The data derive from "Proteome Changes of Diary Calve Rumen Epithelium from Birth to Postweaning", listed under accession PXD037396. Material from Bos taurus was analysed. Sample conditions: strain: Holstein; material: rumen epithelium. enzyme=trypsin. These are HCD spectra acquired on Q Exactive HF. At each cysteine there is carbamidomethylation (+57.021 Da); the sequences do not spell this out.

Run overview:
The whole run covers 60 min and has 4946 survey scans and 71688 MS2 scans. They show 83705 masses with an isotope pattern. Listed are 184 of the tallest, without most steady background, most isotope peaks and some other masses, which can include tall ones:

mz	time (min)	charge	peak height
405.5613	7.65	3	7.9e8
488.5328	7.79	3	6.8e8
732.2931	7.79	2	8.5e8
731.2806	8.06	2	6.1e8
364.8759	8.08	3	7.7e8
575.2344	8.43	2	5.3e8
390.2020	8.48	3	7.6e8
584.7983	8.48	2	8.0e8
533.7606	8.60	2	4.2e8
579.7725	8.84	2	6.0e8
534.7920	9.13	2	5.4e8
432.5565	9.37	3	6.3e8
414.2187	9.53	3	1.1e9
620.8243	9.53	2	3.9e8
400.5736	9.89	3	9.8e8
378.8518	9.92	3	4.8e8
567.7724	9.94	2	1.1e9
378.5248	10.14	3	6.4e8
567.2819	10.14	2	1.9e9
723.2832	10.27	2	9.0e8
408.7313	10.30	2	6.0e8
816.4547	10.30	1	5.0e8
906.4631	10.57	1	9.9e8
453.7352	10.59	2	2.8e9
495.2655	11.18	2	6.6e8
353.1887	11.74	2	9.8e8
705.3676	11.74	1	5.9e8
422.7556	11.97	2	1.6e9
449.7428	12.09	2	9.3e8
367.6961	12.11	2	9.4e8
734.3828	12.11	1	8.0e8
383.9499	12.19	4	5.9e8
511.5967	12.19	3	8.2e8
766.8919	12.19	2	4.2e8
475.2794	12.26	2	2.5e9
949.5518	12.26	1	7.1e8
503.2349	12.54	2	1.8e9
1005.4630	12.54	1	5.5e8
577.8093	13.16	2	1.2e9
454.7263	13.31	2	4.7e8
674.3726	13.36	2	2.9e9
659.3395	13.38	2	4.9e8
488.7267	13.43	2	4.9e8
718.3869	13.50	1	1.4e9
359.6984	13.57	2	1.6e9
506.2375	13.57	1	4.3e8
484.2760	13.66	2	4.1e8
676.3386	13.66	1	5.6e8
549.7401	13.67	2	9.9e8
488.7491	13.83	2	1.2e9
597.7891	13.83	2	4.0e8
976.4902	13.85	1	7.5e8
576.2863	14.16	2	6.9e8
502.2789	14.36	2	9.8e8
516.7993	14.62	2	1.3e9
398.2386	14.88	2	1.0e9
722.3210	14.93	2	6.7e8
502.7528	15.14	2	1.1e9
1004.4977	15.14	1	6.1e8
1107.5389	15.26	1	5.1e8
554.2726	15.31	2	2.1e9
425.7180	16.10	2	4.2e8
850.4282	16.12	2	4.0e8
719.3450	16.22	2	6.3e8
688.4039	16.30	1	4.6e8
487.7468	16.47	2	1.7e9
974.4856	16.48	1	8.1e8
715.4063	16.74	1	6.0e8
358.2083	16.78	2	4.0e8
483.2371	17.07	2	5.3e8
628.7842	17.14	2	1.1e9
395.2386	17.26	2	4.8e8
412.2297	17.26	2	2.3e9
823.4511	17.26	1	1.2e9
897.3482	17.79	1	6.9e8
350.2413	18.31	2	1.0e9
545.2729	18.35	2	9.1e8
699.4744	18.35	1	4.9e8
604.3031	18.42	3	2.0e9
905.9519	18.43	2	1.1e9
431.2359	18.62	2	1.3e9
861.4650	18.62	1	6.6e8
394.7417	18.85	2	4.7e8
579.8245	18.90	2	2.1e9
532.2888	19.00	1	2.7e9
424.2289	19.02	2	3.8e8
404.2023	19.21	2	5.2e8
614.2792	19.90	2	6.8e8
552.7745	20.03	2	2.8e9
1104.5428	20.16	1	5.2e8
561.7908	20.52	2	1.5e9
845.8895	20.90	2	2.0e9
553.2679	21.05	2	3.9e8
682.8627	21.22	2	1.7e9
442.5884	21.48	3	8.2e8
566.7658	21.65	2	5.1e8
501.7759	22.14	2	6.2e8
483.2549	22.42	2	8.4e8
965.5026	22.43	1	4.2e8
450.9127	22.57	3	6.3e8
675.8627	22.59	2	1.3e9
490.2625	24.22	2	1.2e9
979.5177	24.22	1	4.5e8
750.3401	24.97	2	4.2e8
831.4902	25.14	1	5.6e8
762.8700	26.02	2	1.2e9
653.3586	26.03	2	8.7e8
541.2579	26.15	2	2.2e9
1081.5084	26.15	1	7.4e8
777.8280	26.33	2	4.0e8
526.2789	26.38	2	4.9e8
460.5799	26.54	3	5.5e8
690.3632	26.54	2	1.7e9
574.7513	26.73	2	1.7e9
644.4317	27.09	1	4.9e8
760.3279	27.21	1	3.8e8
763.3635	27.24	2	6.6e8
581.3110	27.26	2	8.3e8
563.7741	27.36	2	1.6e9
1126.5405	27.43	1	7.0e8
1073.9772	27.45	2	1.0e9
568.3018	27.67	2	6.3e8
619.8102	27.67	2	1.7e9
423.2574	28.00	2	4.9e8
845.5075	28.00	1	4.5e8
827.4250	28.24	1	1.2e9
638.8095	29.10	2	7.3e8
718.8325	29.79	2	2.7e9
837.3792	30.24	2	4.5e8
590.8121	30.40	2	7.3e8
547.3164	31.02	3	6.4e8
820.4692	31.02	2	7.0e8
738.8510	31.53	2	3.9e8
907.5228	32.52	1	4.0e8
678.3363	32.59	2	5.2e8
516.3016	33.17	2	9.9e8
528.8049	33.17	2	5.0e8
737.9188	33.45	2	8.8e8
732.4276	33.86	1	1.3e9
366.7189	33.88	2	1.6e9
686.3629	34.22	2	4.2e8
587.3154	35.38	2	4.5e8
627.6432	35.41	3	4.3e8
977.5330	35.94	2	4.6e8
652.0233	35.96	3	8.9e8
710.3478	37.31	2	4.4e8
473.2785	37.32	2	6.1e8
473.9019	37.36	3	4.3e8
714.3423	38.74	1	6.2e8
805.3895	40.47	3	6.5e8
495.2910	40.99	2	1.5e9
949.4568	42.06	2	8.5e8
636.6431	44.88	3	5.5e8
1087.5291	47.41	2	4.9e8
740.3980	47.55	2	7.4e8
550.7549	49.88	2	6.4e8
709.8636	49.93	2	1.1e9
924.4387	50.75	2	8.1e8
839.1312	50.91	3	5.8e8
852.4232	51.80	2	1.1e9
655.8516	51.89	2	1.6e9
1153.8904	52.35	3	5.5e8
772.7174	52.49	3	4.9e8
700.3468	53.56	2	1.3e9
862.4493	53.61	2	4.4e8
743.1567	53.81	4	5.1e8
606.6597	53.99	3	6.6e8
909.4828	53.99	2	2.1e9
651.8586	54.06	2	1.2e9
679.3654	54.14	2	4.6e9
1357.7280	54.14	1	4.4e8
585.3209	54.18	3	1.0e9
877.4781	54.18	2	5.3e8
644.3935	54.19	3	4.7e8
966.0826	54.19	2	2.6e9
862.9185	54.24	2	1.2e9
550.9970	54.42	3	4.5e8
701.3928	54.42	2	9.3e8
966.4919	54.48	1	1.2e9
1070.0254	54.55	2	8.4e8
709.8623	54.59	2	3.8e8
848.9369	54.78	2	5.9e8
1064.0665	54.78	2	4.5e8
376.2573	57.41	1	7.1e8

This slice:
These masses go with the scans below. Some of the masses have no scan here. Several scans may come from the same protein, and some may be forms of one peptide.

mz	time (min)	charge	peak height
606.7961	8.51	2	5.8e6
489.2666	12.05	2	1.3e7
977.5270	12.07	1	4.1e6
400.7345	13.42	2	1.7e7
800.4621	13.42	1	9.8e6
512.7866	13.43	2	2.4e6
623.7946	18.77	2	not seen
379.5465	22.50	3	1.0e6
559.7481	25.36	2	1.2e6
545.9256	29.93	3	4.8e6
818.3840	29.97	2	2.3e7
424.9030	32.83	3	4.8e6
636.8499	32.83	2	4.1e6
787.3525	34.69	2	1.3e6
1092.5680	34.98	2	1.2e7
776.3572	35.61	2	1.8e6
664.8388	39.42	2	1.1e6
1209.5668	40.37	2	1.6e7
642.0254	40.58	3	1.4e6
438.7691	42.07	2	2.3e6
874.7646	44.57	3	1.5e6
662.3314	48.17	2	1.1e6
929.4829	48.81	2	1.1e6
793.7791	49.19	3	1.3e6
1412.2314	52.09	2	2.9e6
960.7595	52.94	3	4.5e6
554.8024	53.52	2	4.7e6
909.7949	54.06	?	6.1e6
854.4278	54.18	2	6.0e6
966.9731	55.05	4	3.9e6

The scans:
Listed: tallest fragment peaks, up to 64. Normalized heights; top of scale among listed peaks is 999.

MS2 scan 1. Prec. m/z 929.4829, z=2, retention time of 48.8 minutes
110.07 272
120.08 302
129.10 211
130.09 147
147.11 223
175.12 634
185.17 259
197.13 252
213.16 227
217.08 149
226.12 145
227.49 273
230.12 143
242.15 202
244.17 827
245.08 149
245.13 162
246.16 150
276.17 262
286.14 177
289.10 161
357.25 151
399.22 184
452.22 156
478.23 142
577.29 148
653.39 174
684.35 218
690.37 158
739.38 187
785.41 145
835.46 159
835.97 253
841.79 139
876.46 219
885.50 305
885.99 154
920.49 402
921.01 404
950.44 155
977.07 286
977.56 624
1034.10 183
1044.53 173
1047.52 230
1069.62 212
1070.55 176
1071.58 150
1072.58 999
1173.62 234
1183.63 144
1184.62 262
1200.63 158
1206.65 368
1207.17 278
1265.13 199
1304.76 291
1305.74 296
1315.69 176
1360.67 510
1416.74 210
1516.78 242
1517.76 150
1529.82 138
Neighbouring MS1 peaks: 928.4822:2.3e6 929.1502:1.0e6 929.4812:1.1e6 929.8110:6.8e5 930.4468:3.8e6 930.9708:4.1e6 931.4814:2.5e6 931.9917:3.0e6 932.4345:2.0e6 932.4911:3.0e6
Matches:
1) IVEGVCQPVWLVSDTR | 0.99
Annotation: {"y1": 175.12, "a2": 185.17, "b2": 213.16, "y2": 276.17, "VEG internal": 286.14, "b4": 399.22, "y4": 478.23, "y5": 577.29, "y6": 690.37, "y7": 876.46, "y9": 1072.58, "y10-NH3": 1183.63, "y10": 1200.63, "y11": 1360.67, "y13": 1516.78}

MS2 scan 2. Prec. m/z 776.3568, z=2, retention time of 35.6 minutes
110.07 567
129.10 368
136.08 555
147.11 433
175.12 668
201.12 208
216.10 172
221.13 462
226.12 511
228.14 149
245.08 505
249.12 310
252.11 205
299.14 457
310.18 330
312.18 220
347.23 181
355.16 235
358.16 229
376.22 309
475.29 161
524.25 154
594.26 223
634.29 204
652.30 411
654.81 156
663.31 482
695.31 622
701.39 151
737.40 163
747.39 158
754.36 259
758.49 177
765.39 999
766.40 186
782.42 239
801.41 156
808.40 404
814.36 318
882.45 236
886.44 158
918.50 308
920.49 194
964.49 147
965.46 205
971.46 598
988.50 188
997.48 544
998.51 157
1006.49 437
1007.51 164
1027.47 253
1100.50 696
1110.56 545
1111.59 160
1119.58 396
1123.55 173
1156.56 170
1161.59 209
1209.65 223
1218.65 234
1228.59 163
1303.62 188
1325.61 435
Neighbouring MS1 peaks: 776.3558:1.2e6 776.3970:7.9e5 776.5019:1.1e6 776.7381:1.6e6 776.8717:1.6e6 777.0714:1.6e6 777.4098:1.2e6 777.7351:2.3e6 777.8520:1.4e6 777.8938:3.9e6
Matches:
1) GDSMDQCALVQSIK | 0.90
Annotation: {"y1-H2O": 129.10, "y1": 147.11, "y3": 347.23, "y4": 475.29, "y7": 758.49, "y8": 918.50, "y10": 1161.59}

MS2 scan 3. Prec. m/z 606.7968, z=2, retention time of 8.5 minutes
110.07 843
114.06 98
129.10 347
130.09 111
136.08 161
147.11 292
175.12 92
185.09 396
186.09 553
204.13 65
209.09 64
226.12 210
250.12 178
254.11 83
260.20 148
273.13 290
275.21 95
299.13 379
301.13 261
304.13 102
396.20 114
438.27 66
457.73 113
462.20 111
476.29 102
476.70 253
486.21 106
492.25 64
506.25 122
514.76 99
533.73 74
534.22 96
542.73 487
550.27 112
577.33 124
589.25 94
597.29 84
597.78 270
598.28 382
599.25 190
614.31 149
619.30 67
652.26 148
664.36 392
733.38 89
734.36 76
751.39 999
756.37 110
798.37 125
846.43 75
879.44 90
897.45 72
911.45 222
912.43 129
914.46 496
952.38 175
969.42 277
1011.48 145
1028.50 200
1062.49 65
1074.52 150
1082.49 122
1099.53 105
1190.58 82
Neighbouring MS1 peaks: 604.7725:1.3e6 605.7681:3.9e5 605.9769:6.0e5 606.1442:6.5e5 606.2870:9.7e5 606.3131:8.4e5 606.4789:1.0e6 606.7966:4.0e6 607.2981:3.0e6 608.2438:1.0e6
Matches:
1) [Acetyl]-AANYSSTSNKK | 0.99
Annotation: {"b1": 114.06, "y1-H2O": 129.10, "y1-NH3": 130.09, "imm Y": 136.08, "y1": 147.11, "b2": 185.09, "AN internal": 186.09, "y2": 275.21, "b3": 299.13, "y8++": 457.73, "b4": 462.20, "y4": 476.29, "y9-NH3++": 506.25, "y9++": 514.76, "y10++": 550.27, "y5": 577.33, "prec-NH3++": 598.28, "y6": 664.36, "y7-H2O": 733.38, "y7-NH3": 734.36, "y7": 751.39, "y8": 914.46, "y9-NH3": 1011.48, "y9": 1028.50, "y10": 1099.53}

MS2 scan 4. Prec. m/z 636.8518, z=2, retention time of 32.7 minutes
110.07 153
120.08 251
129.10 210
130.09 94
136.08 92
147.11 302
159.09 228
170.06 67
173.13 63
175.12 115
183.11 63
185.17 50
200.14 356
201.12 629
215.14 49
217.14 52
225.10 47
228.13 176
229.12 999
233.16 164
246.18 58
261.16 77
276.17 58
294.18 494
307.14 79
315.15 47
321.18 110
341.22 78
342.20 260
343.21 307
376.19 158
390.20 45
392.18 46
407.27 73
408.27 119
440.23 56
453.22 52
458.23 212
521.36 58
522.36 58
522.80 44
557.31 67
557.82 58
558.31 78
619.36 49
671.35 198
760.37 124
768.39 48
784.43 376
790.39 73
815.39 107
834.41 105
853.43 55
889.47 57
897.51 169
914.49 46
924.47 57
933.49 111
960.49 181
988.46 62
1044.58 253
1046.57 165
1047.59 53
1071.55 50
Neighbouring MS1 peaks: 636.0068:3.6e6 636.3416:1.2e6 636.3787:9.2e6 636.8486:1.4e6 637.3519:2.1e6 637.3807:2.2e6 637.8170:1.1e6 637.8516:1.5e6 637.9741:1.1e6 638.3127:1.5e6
Matches:
1) VEFLLNVHSSK | 0.99
Annotation: {"imm H": 110.07, "imm F": 120.08, "y1-H2O": 129.10, "y1-NH3": 130.09, "y1": 147.11, "LN-CO internal": 200.14, "a2": 201.12, "LN internal": 228.13, "b2": 229.12, "FL-CO internal": 233.16, "FL internal": 261.16, "y3": 321.18, "LLN internal": 341.22, "b3": 376.19, "EFL internal": 390.20, "y4-H2O": 440.23, "y4": 458.23, "y9++": 522.80, "y5": 557.31, "y6": 671.35, "y7": 784.43, "y8": 897.51, "y9": 1044.58}

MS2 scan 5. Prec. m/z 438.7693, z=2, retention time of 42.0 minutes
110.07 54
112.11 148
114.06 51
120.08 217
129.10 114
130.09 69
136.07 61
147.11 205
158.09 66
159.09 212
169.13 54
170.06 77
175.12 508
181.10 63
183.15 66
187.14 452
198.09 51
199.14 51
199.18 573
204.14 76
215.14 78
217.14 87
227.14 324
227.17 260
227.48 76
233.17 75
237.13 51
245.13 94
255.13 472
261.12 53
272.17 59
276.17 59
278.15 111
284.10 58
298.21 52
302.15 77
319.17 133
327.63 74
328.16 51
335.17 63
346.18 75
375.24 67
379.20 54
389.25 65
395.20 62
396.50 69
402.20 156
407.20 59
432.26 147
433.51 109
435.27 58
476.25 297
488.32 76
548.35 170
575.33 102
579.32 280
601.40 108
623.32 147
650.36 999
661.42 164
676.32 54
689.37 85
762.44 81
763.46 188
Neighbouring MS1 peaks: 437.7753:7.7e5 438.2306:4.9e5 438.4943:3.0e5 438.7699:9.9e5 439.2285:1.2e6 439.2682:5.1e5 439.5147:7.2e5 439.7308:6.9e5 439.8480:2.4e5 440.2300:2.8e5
Matches:
1) LLAFLGSR | 0.99
Annotation: {"imm F": 120.08, "y1-NH3": 158.09, "y1": 175.12, "a2": 199.18, "b2": 227.17, "b3": 298.21, "y3-NH3": 302.15, "y3": 319.17, "y4": 432.26, "y5": 579.32, "y6": 650.36}

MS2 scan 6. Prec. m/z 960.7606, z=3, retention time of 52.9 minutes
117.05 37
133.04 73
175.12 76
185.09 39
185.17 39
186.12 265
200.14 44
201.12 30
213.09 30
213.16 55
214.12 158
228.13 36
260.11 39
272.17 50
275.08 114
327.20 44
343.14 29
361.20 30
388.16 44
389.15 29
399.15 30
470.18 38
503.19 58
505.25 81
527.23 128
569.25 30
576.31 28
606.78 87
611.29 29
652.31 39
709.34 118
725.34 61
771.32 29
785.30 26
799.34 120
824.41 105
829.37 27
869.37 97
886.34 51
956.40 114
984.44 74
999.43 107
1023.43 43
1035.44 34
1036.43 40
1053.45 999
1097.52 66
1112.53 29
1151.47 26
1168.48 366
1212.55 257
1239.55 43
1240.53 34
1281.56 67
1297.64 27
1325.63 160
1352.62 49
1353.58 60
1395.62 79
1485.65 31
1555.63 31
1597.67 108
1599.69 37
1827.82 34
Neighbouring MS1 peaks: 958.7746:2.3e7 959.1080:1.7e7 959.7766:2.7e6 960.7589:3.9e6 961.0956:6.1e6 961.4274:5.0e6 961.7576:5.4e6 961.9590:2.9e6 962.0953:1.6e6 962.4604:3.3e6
Matches:
1) NVLTCHVCLDICNIDPSCGFGSWR | 0.99
Annotation: {"imm C(cam)": 133.04, "y1": 175.12, "PS internal": 185.09, "VL-CO internal": 185.17, "a2": 186.12, "NI-CO internal": 200.14, "DP internal": 213.09, "VL internal": 213.16, "b2": 214.12, "NI internal": 228.13, "VC internal": 260.11, "CN internal": 275.08, "b3": 327.20, "y2": 361.20, "ICN internal": 388.16, "CLD internal": 389.15, "DICN internal": 503.19, "y4": 505.25, "y9++": 527.23, "b10++": 606.78, "y5": 652.31, "y6": 709.34, "b6": 725.34, "b7": 824.41, "y7": 869.37, "y8": 956.40, "b8": 984.44, "y9-H2O": 1035.44, "y9-NH3": 1036.43, "y9": 1053.45, "b9": 1097.52, "y10-NH3": 1151.47, "y10": 1168.48, "b10": 1212.55, "y11": 1281.56, "a11": 1297.64, "b11": 1325.63, "b23++": 1353.58, "y12": 1395.62, "b12": 1485.65, "y13": 1555.63, "b13": 1599.69, "b15": 1827.82}

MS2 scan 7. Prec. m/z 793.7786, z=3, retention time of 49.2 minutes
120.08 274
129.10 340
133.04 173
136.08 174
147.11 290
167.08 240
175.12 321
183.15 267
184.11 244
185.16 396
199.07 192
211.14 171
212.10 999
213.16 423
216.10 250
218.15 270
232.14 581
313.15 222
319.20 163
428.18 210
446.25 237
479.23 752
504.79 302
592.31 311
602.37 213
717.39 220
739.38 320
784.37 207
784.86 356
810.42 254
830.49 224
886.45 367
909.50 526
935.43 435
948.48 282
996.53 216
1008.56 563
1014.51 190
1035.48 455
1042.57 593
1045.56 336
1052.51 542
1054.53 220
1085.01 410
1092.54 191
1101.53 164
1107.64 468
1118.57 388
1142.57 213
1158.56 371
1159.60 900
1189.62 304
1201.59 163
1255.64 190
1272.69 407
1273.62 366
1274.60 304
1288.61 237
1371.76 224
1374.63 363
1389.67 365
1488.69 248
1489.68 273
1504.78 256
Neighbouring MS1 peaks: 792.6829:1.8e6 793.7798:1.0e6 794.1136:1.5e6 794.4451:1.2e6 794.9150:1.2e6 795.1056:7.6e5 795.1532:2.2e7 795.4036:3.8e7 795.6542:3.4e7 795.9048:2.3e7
Matches:
1) RPVPLCSVVVINSQLDKLEGR | 0.99
Annotation: {"imm C(cam)": 133.04, "y1": 175.12, "y2": 232.14, "b8-H2O++": 446.25, "b9++": 504.79, "y5": 602.37, "y6": 717.39, "b7": 810.42, "b8": 909.50, "b9": 1008.56, "y9": 1045.56, "b10": 1107.64, "y10-NH3": 1142.57, "y10": 1159.60, "y11": 1272.69, "y12": 1371.76}

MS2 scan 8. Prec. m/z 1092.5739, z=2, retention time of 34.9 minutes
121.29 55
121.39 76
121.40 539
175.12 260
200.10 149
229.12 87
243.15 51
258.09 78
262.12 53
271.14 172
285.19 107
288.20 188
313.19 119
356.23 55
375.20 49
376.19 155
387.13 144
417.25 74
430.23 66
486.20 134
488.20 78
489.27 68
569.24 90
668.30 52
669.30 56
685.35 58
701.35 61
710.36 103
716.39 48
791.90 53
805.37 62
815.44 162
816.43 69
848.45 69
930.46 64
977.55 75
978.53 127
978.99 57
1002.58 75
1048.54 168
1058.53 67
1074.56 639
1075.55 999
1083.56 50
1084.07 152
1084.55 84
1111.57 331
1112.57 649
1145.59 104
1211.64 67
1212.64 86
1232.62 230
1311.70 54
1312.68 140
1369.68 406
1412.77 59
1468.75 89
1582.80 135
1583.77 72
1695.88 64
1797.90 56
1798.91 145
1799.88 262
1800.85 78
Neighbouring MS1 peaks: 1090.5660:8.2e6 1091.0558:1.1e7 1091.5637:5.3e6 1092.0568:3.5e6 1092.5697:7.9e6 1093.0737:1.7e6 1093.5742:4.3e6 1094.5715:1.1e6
Compared with scan 4, this peptide measures about 911.44 Da heavier. Shared peaks include scan 4's b2 and b3. Shifted by that mass: scan 4's y3 to 1232.62 (y11 here), y4 to 1369.68 (y12 here), y5 to 1468.75 (y13 here), y6 to 1582.80 (y14 here), y7 to 1695.88 (y15 here).
Matches:
1) VEFLLNVHSSKDEVQNAVR | 0.99
Annotation: {"y1": 175.12, "b2": 229.12, "b3": 376.19, "b4": 489.27, "b6": 716.39, "y14++": 791.90, "y7": 815.44, "y15++": 848.45, "y8": 930.46, "y17++": 978.53, "prec-H2O++": 1083.56, "prec-NH3++": 1084.07, "y10": 1145.59, "y11": 1232.62, "y12": 1369.68, "y13": 1468.75, "y14": 1582.80, "y15": 1695.88}

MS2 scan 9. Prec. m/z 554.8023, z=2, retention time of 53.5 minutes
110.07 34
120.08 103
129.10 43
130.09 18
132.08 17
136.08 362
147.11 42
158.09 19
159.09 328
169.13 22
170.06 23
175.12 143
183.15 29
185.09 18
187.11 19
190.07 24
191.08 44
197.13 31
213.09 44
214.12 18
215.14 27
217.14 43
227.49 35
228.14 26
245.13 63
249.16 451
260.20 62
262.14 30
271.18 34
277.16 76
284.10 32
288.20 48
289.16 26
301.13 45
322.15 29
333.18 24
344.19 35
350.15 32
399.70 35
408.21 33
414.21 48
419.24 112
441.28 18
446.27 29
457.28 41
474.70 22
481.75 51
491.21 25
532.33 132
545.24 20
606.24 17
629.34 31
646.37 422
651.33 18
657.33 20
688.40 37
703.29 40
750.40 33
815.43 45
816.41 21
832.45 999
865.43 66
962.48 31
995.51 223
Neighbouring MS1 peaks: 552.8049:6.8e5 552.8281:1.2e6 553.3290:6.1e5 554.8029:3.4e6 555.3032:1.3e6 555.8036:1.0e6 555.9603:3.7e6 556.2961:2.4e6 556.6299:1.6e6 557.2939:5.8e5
Matches: not identified

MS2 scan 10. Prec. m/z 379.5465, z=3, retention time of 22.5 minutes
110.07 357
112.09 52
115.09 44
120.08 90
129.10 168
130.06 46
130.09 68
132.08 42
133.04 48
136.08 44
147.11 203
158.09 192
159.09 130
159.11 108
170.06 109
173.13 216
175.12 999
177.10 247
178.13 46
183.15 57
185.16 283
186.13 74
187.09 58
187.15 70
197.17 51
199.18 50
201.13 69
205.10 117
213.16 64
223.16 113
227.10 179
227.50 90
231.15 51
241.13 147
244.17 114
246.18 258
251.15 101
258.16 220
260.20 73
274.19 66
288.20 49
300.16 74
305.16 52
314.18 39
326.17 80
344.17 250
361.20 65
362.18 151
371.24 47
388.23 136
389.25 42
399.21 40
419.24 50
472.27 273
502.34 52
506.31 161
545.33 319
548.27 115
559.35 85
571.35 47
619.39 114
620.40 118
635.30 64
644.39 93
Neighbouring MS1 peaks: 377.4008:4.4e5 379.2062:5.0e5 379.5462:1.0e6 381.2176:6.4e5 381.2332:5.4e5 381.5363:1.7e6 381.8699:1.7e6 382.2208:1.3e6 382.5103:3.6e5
Matches:
1) KLFLSCNVR | 0.99
Annotation: {"imm R-NH3": 112.09, "imm F": 120.08, "imm C(cam)": 133.04, "y1-NH3": 158.09, "y1": 175.12, "b3-H2O++": 186.13, "y2": 274.19, "b3-H2O": 371.24, "y3": 388.23, "b3": 389.25, "b4": 502.34, "y4": 548.27, "y5": 635.30}

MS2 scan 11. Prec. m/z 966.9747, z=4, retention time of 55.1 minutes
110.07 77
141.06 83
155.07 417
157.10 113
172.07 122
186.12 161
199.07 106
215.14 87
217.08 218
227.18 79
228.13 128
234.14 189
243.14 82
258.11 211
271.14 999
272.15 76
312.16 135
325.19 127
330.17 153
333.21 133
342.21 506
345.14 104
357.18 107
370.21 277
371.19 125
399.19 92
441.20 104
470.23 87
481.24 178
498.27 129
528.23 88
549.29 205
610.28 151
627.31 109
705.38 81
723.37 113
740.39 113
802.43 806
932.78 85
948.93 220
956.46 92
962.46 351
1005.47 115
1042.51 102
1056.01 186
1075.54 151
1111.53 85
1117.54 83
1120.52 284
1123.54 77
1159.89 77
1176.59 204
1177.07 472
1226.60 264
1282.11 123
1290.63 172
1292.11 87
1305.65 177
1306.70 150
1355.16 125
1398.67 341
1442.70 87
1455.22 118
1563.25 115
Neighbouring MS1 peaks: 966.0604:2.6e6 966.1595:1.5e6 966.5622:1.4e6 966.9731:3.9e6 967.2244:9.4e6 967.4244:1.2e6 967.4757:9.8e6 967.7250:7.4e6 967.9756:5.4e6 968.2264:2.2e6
Matches:
1) VGNVQELSELSEQVLETLHDAMHETLCPGVTDVSK | 0.99
Annotation: {"imm H": 110.07, "b2": 157.10, "GN internal": 172.07, "SE-H2O internal": 199.07, "TL internal": 215.14, "SE internal": 217.08, "VQ internal": 228.13, "y2": 234.14, "QE internal": 258.11, "b3": 271.14, "ELS-H2O internal": 312.16, "ELS internal": 330.17, "y3": 333.21, "a4": 342.21, "SEQ internal": 345.14, "VQE internal": 357.18, "b4": 370.21, "QEL internal": 371.19, "b5-NH3": 481.24, "b5": 498.27, "y5": 549.29, "b6-NH3": 610.28, "b6": 627.31, "y7": 705.38, "b7-NH3": 723.37, "b7": 740.39, "y8": 802.43, "y25+++": 932.78, "y17++": 948.93, "b9": 956.46, "y9": 962.46, "y18++": 1005.47, "y28+++": 1042.51, "y19++": 1056.01, "y10": 1075.54, "y20-H2O++": 1111.53, "y20++": 1120.52, "y11": 1176.59, "y21++": 1177.07, "y22++": 1226.60, "y23-NH3++": 1282.11, "y23++": 1290.63, "y12": 1305.65, "y24++": 1355.16, "y25++": 1398.67, "y13": 1442.70, "y26++": 1455.22, "y28++": 1563.25}

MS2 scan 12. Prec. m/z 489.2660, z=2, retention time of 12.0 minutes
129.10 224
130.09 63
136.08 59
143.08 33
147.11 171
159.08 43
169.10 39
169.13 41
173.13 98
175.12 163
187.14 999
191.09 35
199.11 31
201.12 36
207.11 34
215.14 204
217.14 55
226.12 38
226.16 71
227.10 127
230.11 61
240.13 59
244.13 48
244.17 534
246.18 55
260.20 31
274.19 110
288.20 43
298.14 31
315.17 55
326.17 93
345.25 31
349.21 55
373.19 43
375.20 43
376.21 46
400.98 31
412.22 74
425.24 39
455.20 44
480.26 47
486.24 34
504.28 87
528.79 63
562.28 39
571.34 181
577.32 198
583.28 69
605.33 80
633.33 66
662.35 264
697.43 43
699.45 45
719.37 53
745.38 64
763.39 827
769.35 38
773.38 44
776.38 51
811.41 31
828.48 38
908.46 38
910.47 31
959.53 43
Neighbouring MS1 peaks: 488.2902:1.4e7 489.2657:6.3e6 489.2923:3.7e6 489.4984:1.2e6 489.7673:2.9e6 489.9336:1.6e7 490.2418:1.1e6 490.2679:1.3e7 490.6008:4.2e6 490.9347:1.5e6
Matches:
1) TLTGTTEVR | 0.99
Annotation: {"TG internal": 159.08, "y1": 175.12, "a2": 187.14, "b2": 215.14, "y4-NH3++": 244.13, "y2": 274.19, "y7-H2O++": 373.19, "prec-H2O++": 480.26, "y4": 504.28, "y5": 605.33, "y6": 662.35, "y7-H2O": 745.38, "y7": 763.39}
Apparently also in the isolation window: KDAPPMEKPEVVK (3+, m/z 489.93): y1 147.11, y2 246.18, b3 315.17, y3 345.25, b4 412.22, y5 571.34, y6 699.45, b7 769.35, y7 828.48, y8 959.53

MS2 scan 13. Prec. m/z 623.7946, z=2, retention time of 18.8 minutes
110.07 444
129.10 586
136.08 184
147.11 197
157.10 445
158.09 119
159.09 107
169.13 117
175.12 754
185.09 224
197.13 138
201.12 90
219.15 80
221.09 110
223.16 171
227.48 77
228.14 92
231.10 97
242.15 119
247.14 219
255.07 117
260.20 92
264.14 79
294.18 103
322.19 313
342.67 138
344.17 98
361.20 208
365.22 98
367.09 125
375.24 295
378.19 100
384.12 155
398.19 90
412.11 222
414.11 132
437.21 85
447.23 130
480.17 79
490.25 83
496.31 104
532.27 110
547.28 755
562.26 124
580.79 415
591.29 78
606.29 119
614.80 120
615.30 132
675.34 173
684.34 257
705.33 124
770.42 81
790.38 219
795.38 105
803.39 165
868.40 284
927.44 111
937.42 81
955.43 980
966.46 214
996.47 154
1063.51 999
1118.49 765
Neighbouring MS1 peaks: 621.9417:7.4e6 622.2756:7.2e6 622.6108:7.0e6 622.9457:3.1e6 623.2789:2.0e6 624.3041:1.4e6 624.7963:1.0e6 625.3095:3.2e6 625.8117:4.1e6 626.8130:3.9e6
Matches:
1) KYSYNTEWR | 0.99
Annotation: {"imm Y": 136.08, "y1-NH3": 158.09, "imm W": 159.09, "y1": 175.12, "y2-NH3": 344.17, "y2": 361.20, "y4": 591.29, "prec-H2O++": 614.80, "prec-H2O++ iso1": 615.30, "y5": 705.33, "y6": 868.40, "y7-H2O": 937.42, "y7": 955.43, "y8": 1118.49}

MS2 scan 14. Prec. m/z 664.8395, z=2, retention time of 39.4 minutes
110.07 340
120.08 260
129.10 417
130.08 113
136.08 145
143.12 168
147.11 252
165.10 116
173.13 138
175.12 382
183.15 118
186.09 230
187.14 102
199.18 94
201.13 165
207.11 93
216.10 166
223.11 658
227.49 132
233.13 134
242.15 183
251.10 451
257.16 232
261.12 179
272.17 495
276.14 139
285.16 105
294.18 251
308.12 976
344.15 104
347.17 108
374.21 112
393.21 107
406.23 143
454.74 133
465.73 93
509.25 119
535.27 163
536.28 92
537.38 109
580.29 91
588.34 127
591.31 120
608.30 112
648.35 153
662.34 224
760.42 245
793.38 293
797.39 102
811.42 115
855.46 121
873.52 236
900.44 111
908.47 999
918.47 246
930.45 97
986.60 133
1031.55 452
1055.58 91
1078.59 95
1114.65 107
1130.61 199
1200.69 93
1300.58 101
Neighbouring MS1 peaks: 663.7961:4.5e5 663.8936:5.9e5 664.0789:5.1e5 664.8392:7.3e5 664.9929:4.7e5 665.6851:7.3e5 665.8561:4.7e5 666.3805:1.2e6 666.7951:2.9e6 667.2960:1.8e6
Matches:
1) SYGIPYIETSAK | 0.99
Annotation: {"y1-H2O": 129.10, "y1-NH3": 130.08, "imm Y": 136.08, "y1": 147.11, "y2-NH3": 201.13, "a2": 223.11, "b2": 251.10, "b3": 308.12, "IPY internal": 374.21, "y4": 406.23, "y8++": 454.74, "y5": 535.27, "y6": 648.35, "y7": 811.42, "y8": 908.47, "y10": 1078.59}

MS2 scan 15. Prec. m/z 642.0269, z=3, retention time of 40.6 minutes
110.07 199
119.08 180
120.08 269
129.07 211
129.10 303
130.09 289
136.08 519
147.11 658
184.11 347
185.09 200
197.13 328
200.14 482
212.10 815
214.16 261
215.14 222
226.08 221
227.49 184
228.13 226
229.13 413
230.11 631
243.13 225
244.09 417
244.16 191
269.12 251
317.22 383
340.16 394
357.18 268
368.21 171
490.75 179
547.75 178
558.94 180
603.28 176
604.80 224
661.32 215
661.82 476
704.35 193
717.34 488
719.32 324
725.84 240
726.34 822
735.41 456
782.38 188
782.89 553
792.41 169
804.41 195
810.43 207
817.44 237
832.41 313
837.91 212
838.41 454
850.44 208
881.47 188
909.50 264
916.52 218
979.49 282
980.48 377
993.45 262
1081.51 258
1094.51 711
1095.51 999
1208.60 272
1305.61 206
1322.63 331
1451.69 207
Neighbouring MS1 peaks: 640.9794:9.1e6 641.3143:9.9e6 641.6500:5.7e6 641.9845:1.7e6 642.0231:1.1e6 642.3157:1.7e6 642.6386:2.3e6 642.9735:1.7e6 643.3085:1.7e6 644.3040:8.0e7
Against scan 7, the neutral mass is about 455.26 Da lighter. The peaks in common include that scan's b7 and b8. Shifted by that mass: scan 7's y5 to 147.11 (y1 here), y10 to 704.35 (y6 here), y11 to 817.44 (y7 here), y12 to 916.52 (y8 here).
Matches:
1) RPVPLCSVVVINSQLDK | 0.90
Annotation: {"y1-H2O": 129.10, "y1-NH3": 130.09, "y1": 147.11, "y6": 704.35, "b7-H2O": 792.41, "b7": 810.43, "y7": 817.44, "b8": 909.50, "y8": 916.52}

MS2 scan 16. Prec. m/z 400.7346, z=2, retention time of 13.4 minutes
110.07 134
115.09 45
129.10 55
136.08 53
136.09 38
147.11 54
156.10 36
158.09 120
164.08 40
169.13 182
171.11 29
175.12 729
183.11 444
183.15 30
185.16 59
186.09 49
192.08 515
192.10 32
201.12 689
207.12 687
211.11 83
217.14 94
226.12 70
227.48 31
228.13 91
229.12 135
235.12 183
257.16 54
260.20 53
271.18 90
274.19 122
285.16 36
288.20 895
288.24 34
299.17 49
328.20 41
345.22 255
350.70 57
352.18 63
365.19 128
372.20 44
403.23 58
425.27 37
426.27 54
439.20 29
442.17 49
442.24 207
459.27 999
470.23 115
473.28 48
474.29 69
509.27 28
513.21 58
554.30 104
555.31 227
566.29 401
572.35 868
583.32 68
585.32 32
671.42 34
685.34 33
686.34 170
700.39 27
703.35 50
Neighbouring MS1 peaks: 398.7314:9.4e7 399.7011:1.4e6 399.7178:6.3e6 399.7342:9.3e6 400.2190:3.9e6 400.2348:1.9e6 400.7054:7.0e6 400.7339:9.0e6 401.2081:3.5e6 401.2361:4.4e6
Matches:
1) EVINAVR | 0.99
Annotation: {"y1-NH3": 158.09, "AV internal": 171.11, "y1": 175.12, "NA internal": 186.09, "a2": 201.12, "b2-H2O": 211.11, "IN internal": 228.13, "b2": 229.12, "y2-NH3": 257.16, "y2": 274.19, "NAV internal": 285.16, "INA internal": 299.17, "y3-NH3": 328.20, "y3": 345.22, "y4-NH3": 442.24, "y4": 459.27, "b5-H2O": 509.27, "y5": 572.35, "y6": 671.42}

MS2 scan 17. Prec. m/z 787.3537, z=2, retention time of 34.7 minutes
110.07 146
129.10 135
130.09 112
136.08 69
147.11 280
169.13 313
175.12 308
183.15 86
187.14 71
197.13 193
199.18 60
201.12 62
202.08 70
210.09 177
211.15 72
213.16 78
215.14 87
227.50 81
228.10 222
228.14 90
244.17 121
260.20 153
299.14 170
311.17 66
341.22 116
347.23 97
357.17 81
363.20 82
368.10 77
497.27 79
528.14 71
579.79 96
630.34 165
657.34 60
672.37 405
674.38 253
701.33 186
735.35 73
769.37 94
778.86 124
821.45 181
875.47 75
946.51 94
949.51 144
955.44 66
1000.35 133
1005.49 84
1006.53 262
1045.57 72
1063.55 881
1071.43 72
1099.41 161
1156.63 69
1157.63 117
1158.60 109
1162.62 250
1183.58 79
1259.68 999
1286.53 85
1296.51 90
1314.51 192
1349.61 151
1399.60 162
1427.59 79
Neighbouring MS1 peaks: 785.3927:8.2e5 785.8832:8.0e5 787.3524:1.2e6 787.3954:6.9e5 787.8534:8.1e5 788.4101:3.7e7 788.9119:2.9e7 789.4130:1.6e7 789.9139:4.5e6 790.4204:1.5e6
Compared with scan 2, this peptide measures about 21.99 Da heavier. Shared peaks include that scan's y1 and y3. Shifted by that mass: that scan's y10 to 1183.58.
Matches:
1) GDSMDQCALVQSIK with a sodium ion in place of a proton (+21.982 Da) (unlocalised) | 0.90
Annotation: {"y1-H2O": 129.10, "y1-NH3": 130.09, "y1": 147.11, "y2": 260.20, "y3": 347.23, "b5": 528.14, "y12++": 701.33, "b9": 1000.35, "a10": 1071.43, "b10": 1099.41, "y10": 1183.58, "b12-H2O": 1296.51, "b12": 1314.51, "a13": 1399.60, "b13": 1427.59}

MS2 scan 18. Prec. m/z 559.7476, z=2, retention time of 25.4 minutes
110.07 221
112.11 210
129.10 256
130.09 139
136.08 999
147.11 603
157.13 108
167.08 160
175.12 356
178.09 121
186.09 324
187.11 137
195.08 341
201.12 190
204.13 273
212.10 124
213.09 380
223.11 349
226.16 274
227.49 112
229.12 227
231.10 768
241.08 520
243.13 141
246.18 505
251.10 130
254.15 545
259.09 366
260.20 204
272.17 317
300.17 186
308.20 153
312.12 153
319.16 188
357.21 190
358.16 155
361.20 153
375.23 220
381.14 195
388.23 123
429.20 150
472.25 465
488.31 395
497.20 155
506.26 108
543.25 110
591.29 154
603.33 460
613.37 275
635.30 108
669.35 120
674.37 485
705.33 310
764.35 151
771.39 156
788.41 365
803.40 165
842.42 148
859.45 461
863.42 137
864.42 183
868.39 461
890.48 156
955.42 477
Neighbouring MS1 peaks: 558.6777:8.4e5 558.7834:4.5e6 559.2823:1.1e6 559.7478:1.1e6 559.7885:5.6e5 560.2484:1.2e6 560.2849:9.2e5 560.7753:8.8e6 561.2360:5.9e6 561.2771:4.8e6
Relative to scan 13, this peptide measures about 128.09 Da lighter. The peaks in common include that scan's y1, y2, y4, y5, y6 and y7.
Matches:
1) YSYNTEWR | 0.99
Annotation: {"imm Y": 136.08, "y1": 175.12, "a2": 223.11, "b2": 251.10, "y2": 361.20, "y4": 591.29, "y5": 705.33, "y6": 868.39, "y7": 955.42}

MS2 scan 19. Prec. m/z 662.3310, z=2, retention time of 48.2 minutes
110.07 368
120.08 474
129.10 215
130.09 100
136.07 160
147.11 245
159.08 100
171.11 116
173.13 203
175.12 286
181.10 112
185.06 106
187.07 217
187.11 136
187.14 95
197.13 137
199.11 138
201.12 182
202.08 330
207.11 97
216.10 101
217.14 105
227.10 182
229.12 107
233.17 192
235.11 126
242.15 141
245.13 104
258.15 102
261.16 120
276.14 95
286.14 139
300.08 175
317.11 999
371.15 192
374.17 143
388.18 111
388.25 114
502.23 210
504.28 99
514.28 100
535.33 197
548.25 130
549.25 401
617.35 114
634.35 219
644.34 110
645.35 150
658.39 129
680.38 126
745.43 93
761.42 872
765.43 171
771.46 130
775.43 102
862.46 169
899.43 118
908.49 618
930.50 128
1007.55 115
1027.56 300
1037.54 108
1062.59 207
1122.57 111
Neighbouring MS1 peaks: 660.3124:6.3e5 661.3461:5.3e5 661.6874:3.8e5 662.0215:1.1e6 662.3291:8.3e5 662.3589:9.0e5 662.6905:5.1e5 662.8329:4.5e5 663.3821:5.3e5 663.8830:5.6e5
Matches:
1) SNDVFPEFQLK | 0.99
Annotation: {"imm F": 120.08, "y1-H2O": 129.10, "y1-NH3": 130.09, "y1": 147.11, "b2-NH3": 185.06, "b2": 202.08, "b3-NH3": 300.08, "b3": 317.11, "FPE internal": 374.17, "y3": 388.25, "PEFQ internal": 502.23, "y8++": 504.28, "y4": 535.33, "y6": 761.42, "y7": 908.49, "y8": 1007.55, "y9": 1122.57}

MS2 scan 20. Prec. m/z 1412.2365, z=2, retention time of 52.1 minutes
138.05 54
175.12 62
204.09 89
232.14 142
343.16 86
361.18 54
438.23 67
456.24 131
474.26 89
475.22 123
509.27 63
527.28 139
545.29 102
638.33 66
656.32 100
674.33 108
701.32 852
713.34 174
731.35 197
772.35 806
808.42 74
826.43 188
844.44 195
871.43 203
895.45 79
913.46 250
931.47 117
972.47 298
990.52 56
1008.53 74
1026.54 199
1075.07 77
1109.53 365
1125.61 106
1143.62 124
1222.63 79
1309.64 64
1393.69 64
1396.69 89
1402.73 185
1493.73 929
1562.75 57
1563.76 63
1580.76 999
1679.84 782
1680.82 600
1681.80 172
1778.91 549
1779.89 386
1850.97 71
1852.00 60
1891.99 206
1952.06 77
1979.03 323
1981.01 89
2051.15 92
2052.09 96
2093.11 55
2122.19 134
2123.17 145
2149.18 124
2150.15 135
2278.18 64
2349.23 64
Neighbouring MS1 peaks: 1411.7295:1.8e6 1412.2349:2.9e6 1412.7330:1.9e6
Matches:
1) TATSLAEGLSLVVSPSSIHTVAPENEGR with an M+1 precursor | 0.99
Annotation: {"y1": 175.12, "y2": 232.14, "b4-H2O": 343.16, "b4": 361.18, "b5-H2O": 456.24, "b5": 474.26, "y4": 475.22, "b6-H2O": 527.28, "b6": 545.29, "b7-H2O": 656.32, "b7": 674.33, "y6": 701.32, "b8-H2O": 713.34, "b8": 731.35, "y7": 772.35, "b9-H2O": 826.43, "b9": 844.44, "y8": 871.43, "b10-H2O": 913.46, "b10": 931.47, "y9": 972.47, "b11-H2O": 1026.54, "y21++": 1075.07, "y10": 1109.53, "b12-H2O": 1125.61, "b12": 1143.62, "y11": 1222.63, "y12": 1309.64, "y13": 1396.69, "prec-H2O++": 1402.73, "y14": 1493.73, "y15-H2O": 1562.75, "y15-NH3": 1563.76, "y15": 1580.76, "y16": 1679.84, "y17": 1778.91, "b19": 1850.97, "y18": 1891.99, "b20": 1952.06, "y19": 1979.03, "y22": 2278.18, "y23": 2349.23}

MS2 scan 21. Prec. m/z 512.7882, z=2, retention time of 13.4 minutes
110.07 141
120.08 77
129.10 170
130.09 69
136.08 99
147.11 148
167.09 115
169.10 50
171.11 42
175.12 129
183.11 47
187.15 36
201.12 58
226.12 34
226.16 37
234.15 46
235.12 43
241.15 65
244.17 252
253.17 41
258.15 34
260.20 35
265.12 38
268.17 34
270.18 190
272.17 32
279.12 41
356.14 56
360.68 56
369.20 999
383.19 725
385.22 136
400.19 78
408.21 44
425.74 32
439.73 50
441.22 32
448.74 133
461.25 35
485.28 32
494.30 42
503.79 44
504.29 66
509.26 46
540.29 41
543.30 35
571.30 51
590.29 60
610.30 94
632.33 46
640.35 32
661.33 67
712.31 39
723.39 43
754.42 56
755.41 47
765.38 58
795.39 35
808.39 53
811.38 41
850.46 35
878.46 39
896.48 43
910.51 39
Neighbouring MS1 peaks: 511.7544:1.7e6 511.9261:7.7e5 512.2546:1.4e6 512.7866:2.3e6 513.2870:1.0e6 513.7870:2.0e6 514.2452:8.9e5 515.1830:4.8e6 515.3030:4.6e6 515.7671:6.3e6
Matches:
1) KISSEYGLK | 0.35
2) anything else | 0.65
Annotation: {"y1-H2O": 129.10, "y1-NH3": 130.09, "imm Y": 136.08, "y1": 147.11, "y2": 260.20, "b7++": 383.19, "b8++": 439.73, "y8++": 448.74, "prec-H2O++": 503.79, "b7": 765.38, "b8": 878.46, "y8": 896.48}

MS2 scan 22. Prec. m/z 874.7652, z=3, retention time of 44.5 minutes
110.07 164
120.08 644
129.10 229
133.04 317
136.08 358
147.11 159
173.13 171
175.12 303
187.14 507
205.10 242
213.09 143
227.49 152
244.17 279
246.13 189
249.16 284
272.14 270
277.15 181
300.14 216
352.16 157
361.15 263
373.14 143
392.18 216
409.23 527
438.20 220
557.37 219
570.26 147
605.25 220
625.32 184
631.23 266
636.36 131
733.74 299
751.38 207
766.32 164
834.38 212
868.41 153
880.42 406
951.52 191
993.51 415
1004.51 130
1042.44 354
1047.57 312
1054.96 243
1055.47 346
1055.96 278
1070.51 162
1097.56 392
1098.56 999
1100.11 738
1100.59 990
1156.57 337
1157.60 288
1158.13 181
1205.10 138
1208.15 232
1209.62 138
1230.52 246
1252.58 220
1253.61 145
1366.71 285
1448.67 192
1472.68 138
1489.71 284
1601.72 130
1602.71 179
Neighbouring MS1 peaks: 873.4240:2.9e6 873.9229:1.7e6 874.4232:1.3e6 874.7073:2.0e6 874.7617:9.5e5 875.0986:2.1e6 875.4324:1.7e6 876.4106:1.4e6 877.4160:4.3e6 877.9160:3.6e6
Matches:
1) TIPDGPAPTYQDPLYLEDQVPHR | 0.90
Annotation: {"imm H": 110.07, "imm Y": 136.08, "y1": 175.12, "a2": 187.14, "EDQ internal": 373.14, "y3": 409.23, "PDGPA internal": 438.20, "y5": 636.36, "y6": 751.38, "y7": 880.42, "y8": 993.51, "y9": 1156.57, "y11": 1366.71}

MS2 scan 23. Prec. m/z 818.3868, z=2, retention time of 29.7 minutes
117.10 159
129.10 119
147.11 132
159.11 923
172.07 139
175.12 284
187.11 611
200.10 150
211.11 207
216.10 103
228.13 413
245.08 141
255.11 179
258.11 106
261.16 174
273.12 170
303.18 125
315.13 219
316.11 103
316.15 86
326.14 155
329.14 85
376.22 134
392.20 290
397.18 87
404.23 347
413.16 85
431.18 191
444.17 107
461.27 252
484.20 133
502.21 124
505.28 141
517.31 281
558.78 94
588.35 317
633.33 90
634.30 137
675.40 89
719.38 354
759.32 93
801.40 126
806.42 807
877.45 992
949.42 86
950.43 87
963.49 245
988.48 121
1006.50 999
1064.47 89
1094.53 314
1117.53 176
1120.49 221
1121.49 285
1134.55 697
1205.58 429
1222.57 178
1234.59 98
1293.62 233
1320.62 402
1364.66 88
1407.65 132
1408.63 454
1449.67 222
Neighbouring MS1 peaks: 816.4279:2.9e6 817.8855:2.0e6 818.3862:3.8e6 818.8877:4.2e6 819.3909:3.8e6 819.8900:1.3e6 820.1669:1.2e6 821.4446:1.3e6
Matches:
1) SVEDAQEASMALTQR | 0.99
Annotation: {"a2": 159.11, "y1": 175.12, "b2": 187.11, "AQ internal": 200.10, "ED internal": 245.08, "QE internal": 258.11, "y2": 303.18, "DAQ internal": 315.13, "b3": 316.15, "y3": 404.23, "b4-H2O": 413.16, "b4": 431.18, "EDAQ internal": 444.17, "b5-H2O": 484.20, "b5": 502.21, "y4": 517.31, "y10-H2O++": 558.78, "y5": 588.35, "y6": 719.38, "b7": 759.32, "y7": 806.42, "y8": 877.45, "y9-H2O": 988.48, "y9": 1006.50, "y10-NH3": 1117.53, "y10": 1134.55, "y11": 1205.58, "y12": 1320.62, "y13": 1449.67}

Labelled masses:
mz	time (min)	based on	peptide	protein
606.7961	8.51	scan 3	[Acetyl]-AANYSSTSNKK	TMEM43
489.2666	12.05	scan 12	TLTGTTEVR	COL6A3
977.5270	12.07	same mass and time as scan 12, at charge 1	TLTGTTEVR	COL6A3
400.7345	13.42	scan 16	EVINAVR	COL6A3
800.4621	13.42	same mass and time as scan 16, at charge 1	EVINAVR	COL6A3
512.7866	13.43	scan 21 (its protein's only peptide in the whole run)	KISSEYGLK (only a guess)	AK9, if the peptide is right (rests on one peptide)
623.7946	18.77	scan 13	KYSYNTEWR	TMEM43
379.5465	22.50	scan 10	KLFLSCNVR	THEM4
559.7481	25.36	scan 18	YSYNTEWR	TMEM43
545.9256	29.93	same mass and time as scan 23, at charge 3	SVEDAQEASMALTQR	COL6A3
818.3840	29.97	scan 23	SVEDAQEASMALTQR	COL6A3
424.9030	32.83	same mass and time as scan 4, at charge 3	VEFLLNVHSSK	COL6A3
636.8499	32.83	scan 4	VEFLLNVHSSK	COL6A3
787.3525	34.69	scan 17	GDSMDQCALVQSIK, carrying a sodium ion in place of a proton (+21.982 Da) at an undetermined site	COL6A3
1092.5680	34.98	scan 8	VEFLLNVHSSKDEVQNAVR	COL6A3
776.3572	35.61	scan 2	GDSMDQCALVQSIK	COL6A3
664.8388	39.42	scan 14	SYGIPYIETSAK	a variant or close relative of NRAS
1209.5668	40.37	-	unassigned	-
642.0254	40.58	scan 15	RPVPLCSVVVINSQLDK	THEM4
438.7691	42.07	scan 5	LLAFLGSR	COL6A3
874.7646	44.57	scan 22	TIPDGPAPTYQDPLYLEDQVPHR	REEP4
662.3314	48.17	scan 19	SNDVFPEFQLK	COL6A3
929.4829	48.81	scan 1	IVEGVCQPVWLVSDTR	PMVK
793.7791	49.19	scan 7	RPVPLCSVVVINSQLDKLEGR	THEM4
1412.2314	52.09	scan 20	TATSLAEGLSLVVSPSSIHTVAPENEGR with an M+1 precursor	TMEM43
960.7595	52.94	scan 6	NVLTCHVCLDICNIDPSCGFGSWR	COL6A3
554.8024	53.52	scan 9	unassigned	-
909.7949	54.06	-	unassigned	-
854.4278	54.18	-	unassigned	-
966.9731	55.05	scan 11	VGNVQELSELSEQVLETLHDAMHETLCPGVTDVSK	COL6A3

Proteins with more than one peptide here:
- Scans 2, 4, 5, 6, 8, 11, 12, 16, 17, 19 and 23: 10 peptides of Collagen type VI alpha 3 chain (COL6A3, A0AAA9TAB4). These scans cover residues 336-342, 455-463, 1111-1129, 1310-1320, 1584-1598, 1628-1662, 2200-2213, 2409-2432 and 2527-2534 of its 3061 residues.
- Scans 3, 13, 18 and 20: 4 peptides of TMEM43 protein (TMEM43, A6QQR5). These scans cover residues 2-12, 60-87 and 144-152 of its 400 residues.
- Scans 7, 10 and 15: 3 peptides of Acyl-coenzyme A thioesterase THEM4 (THEM4, A1A4L1). These scans cover residues 183-212 of its 237 residues.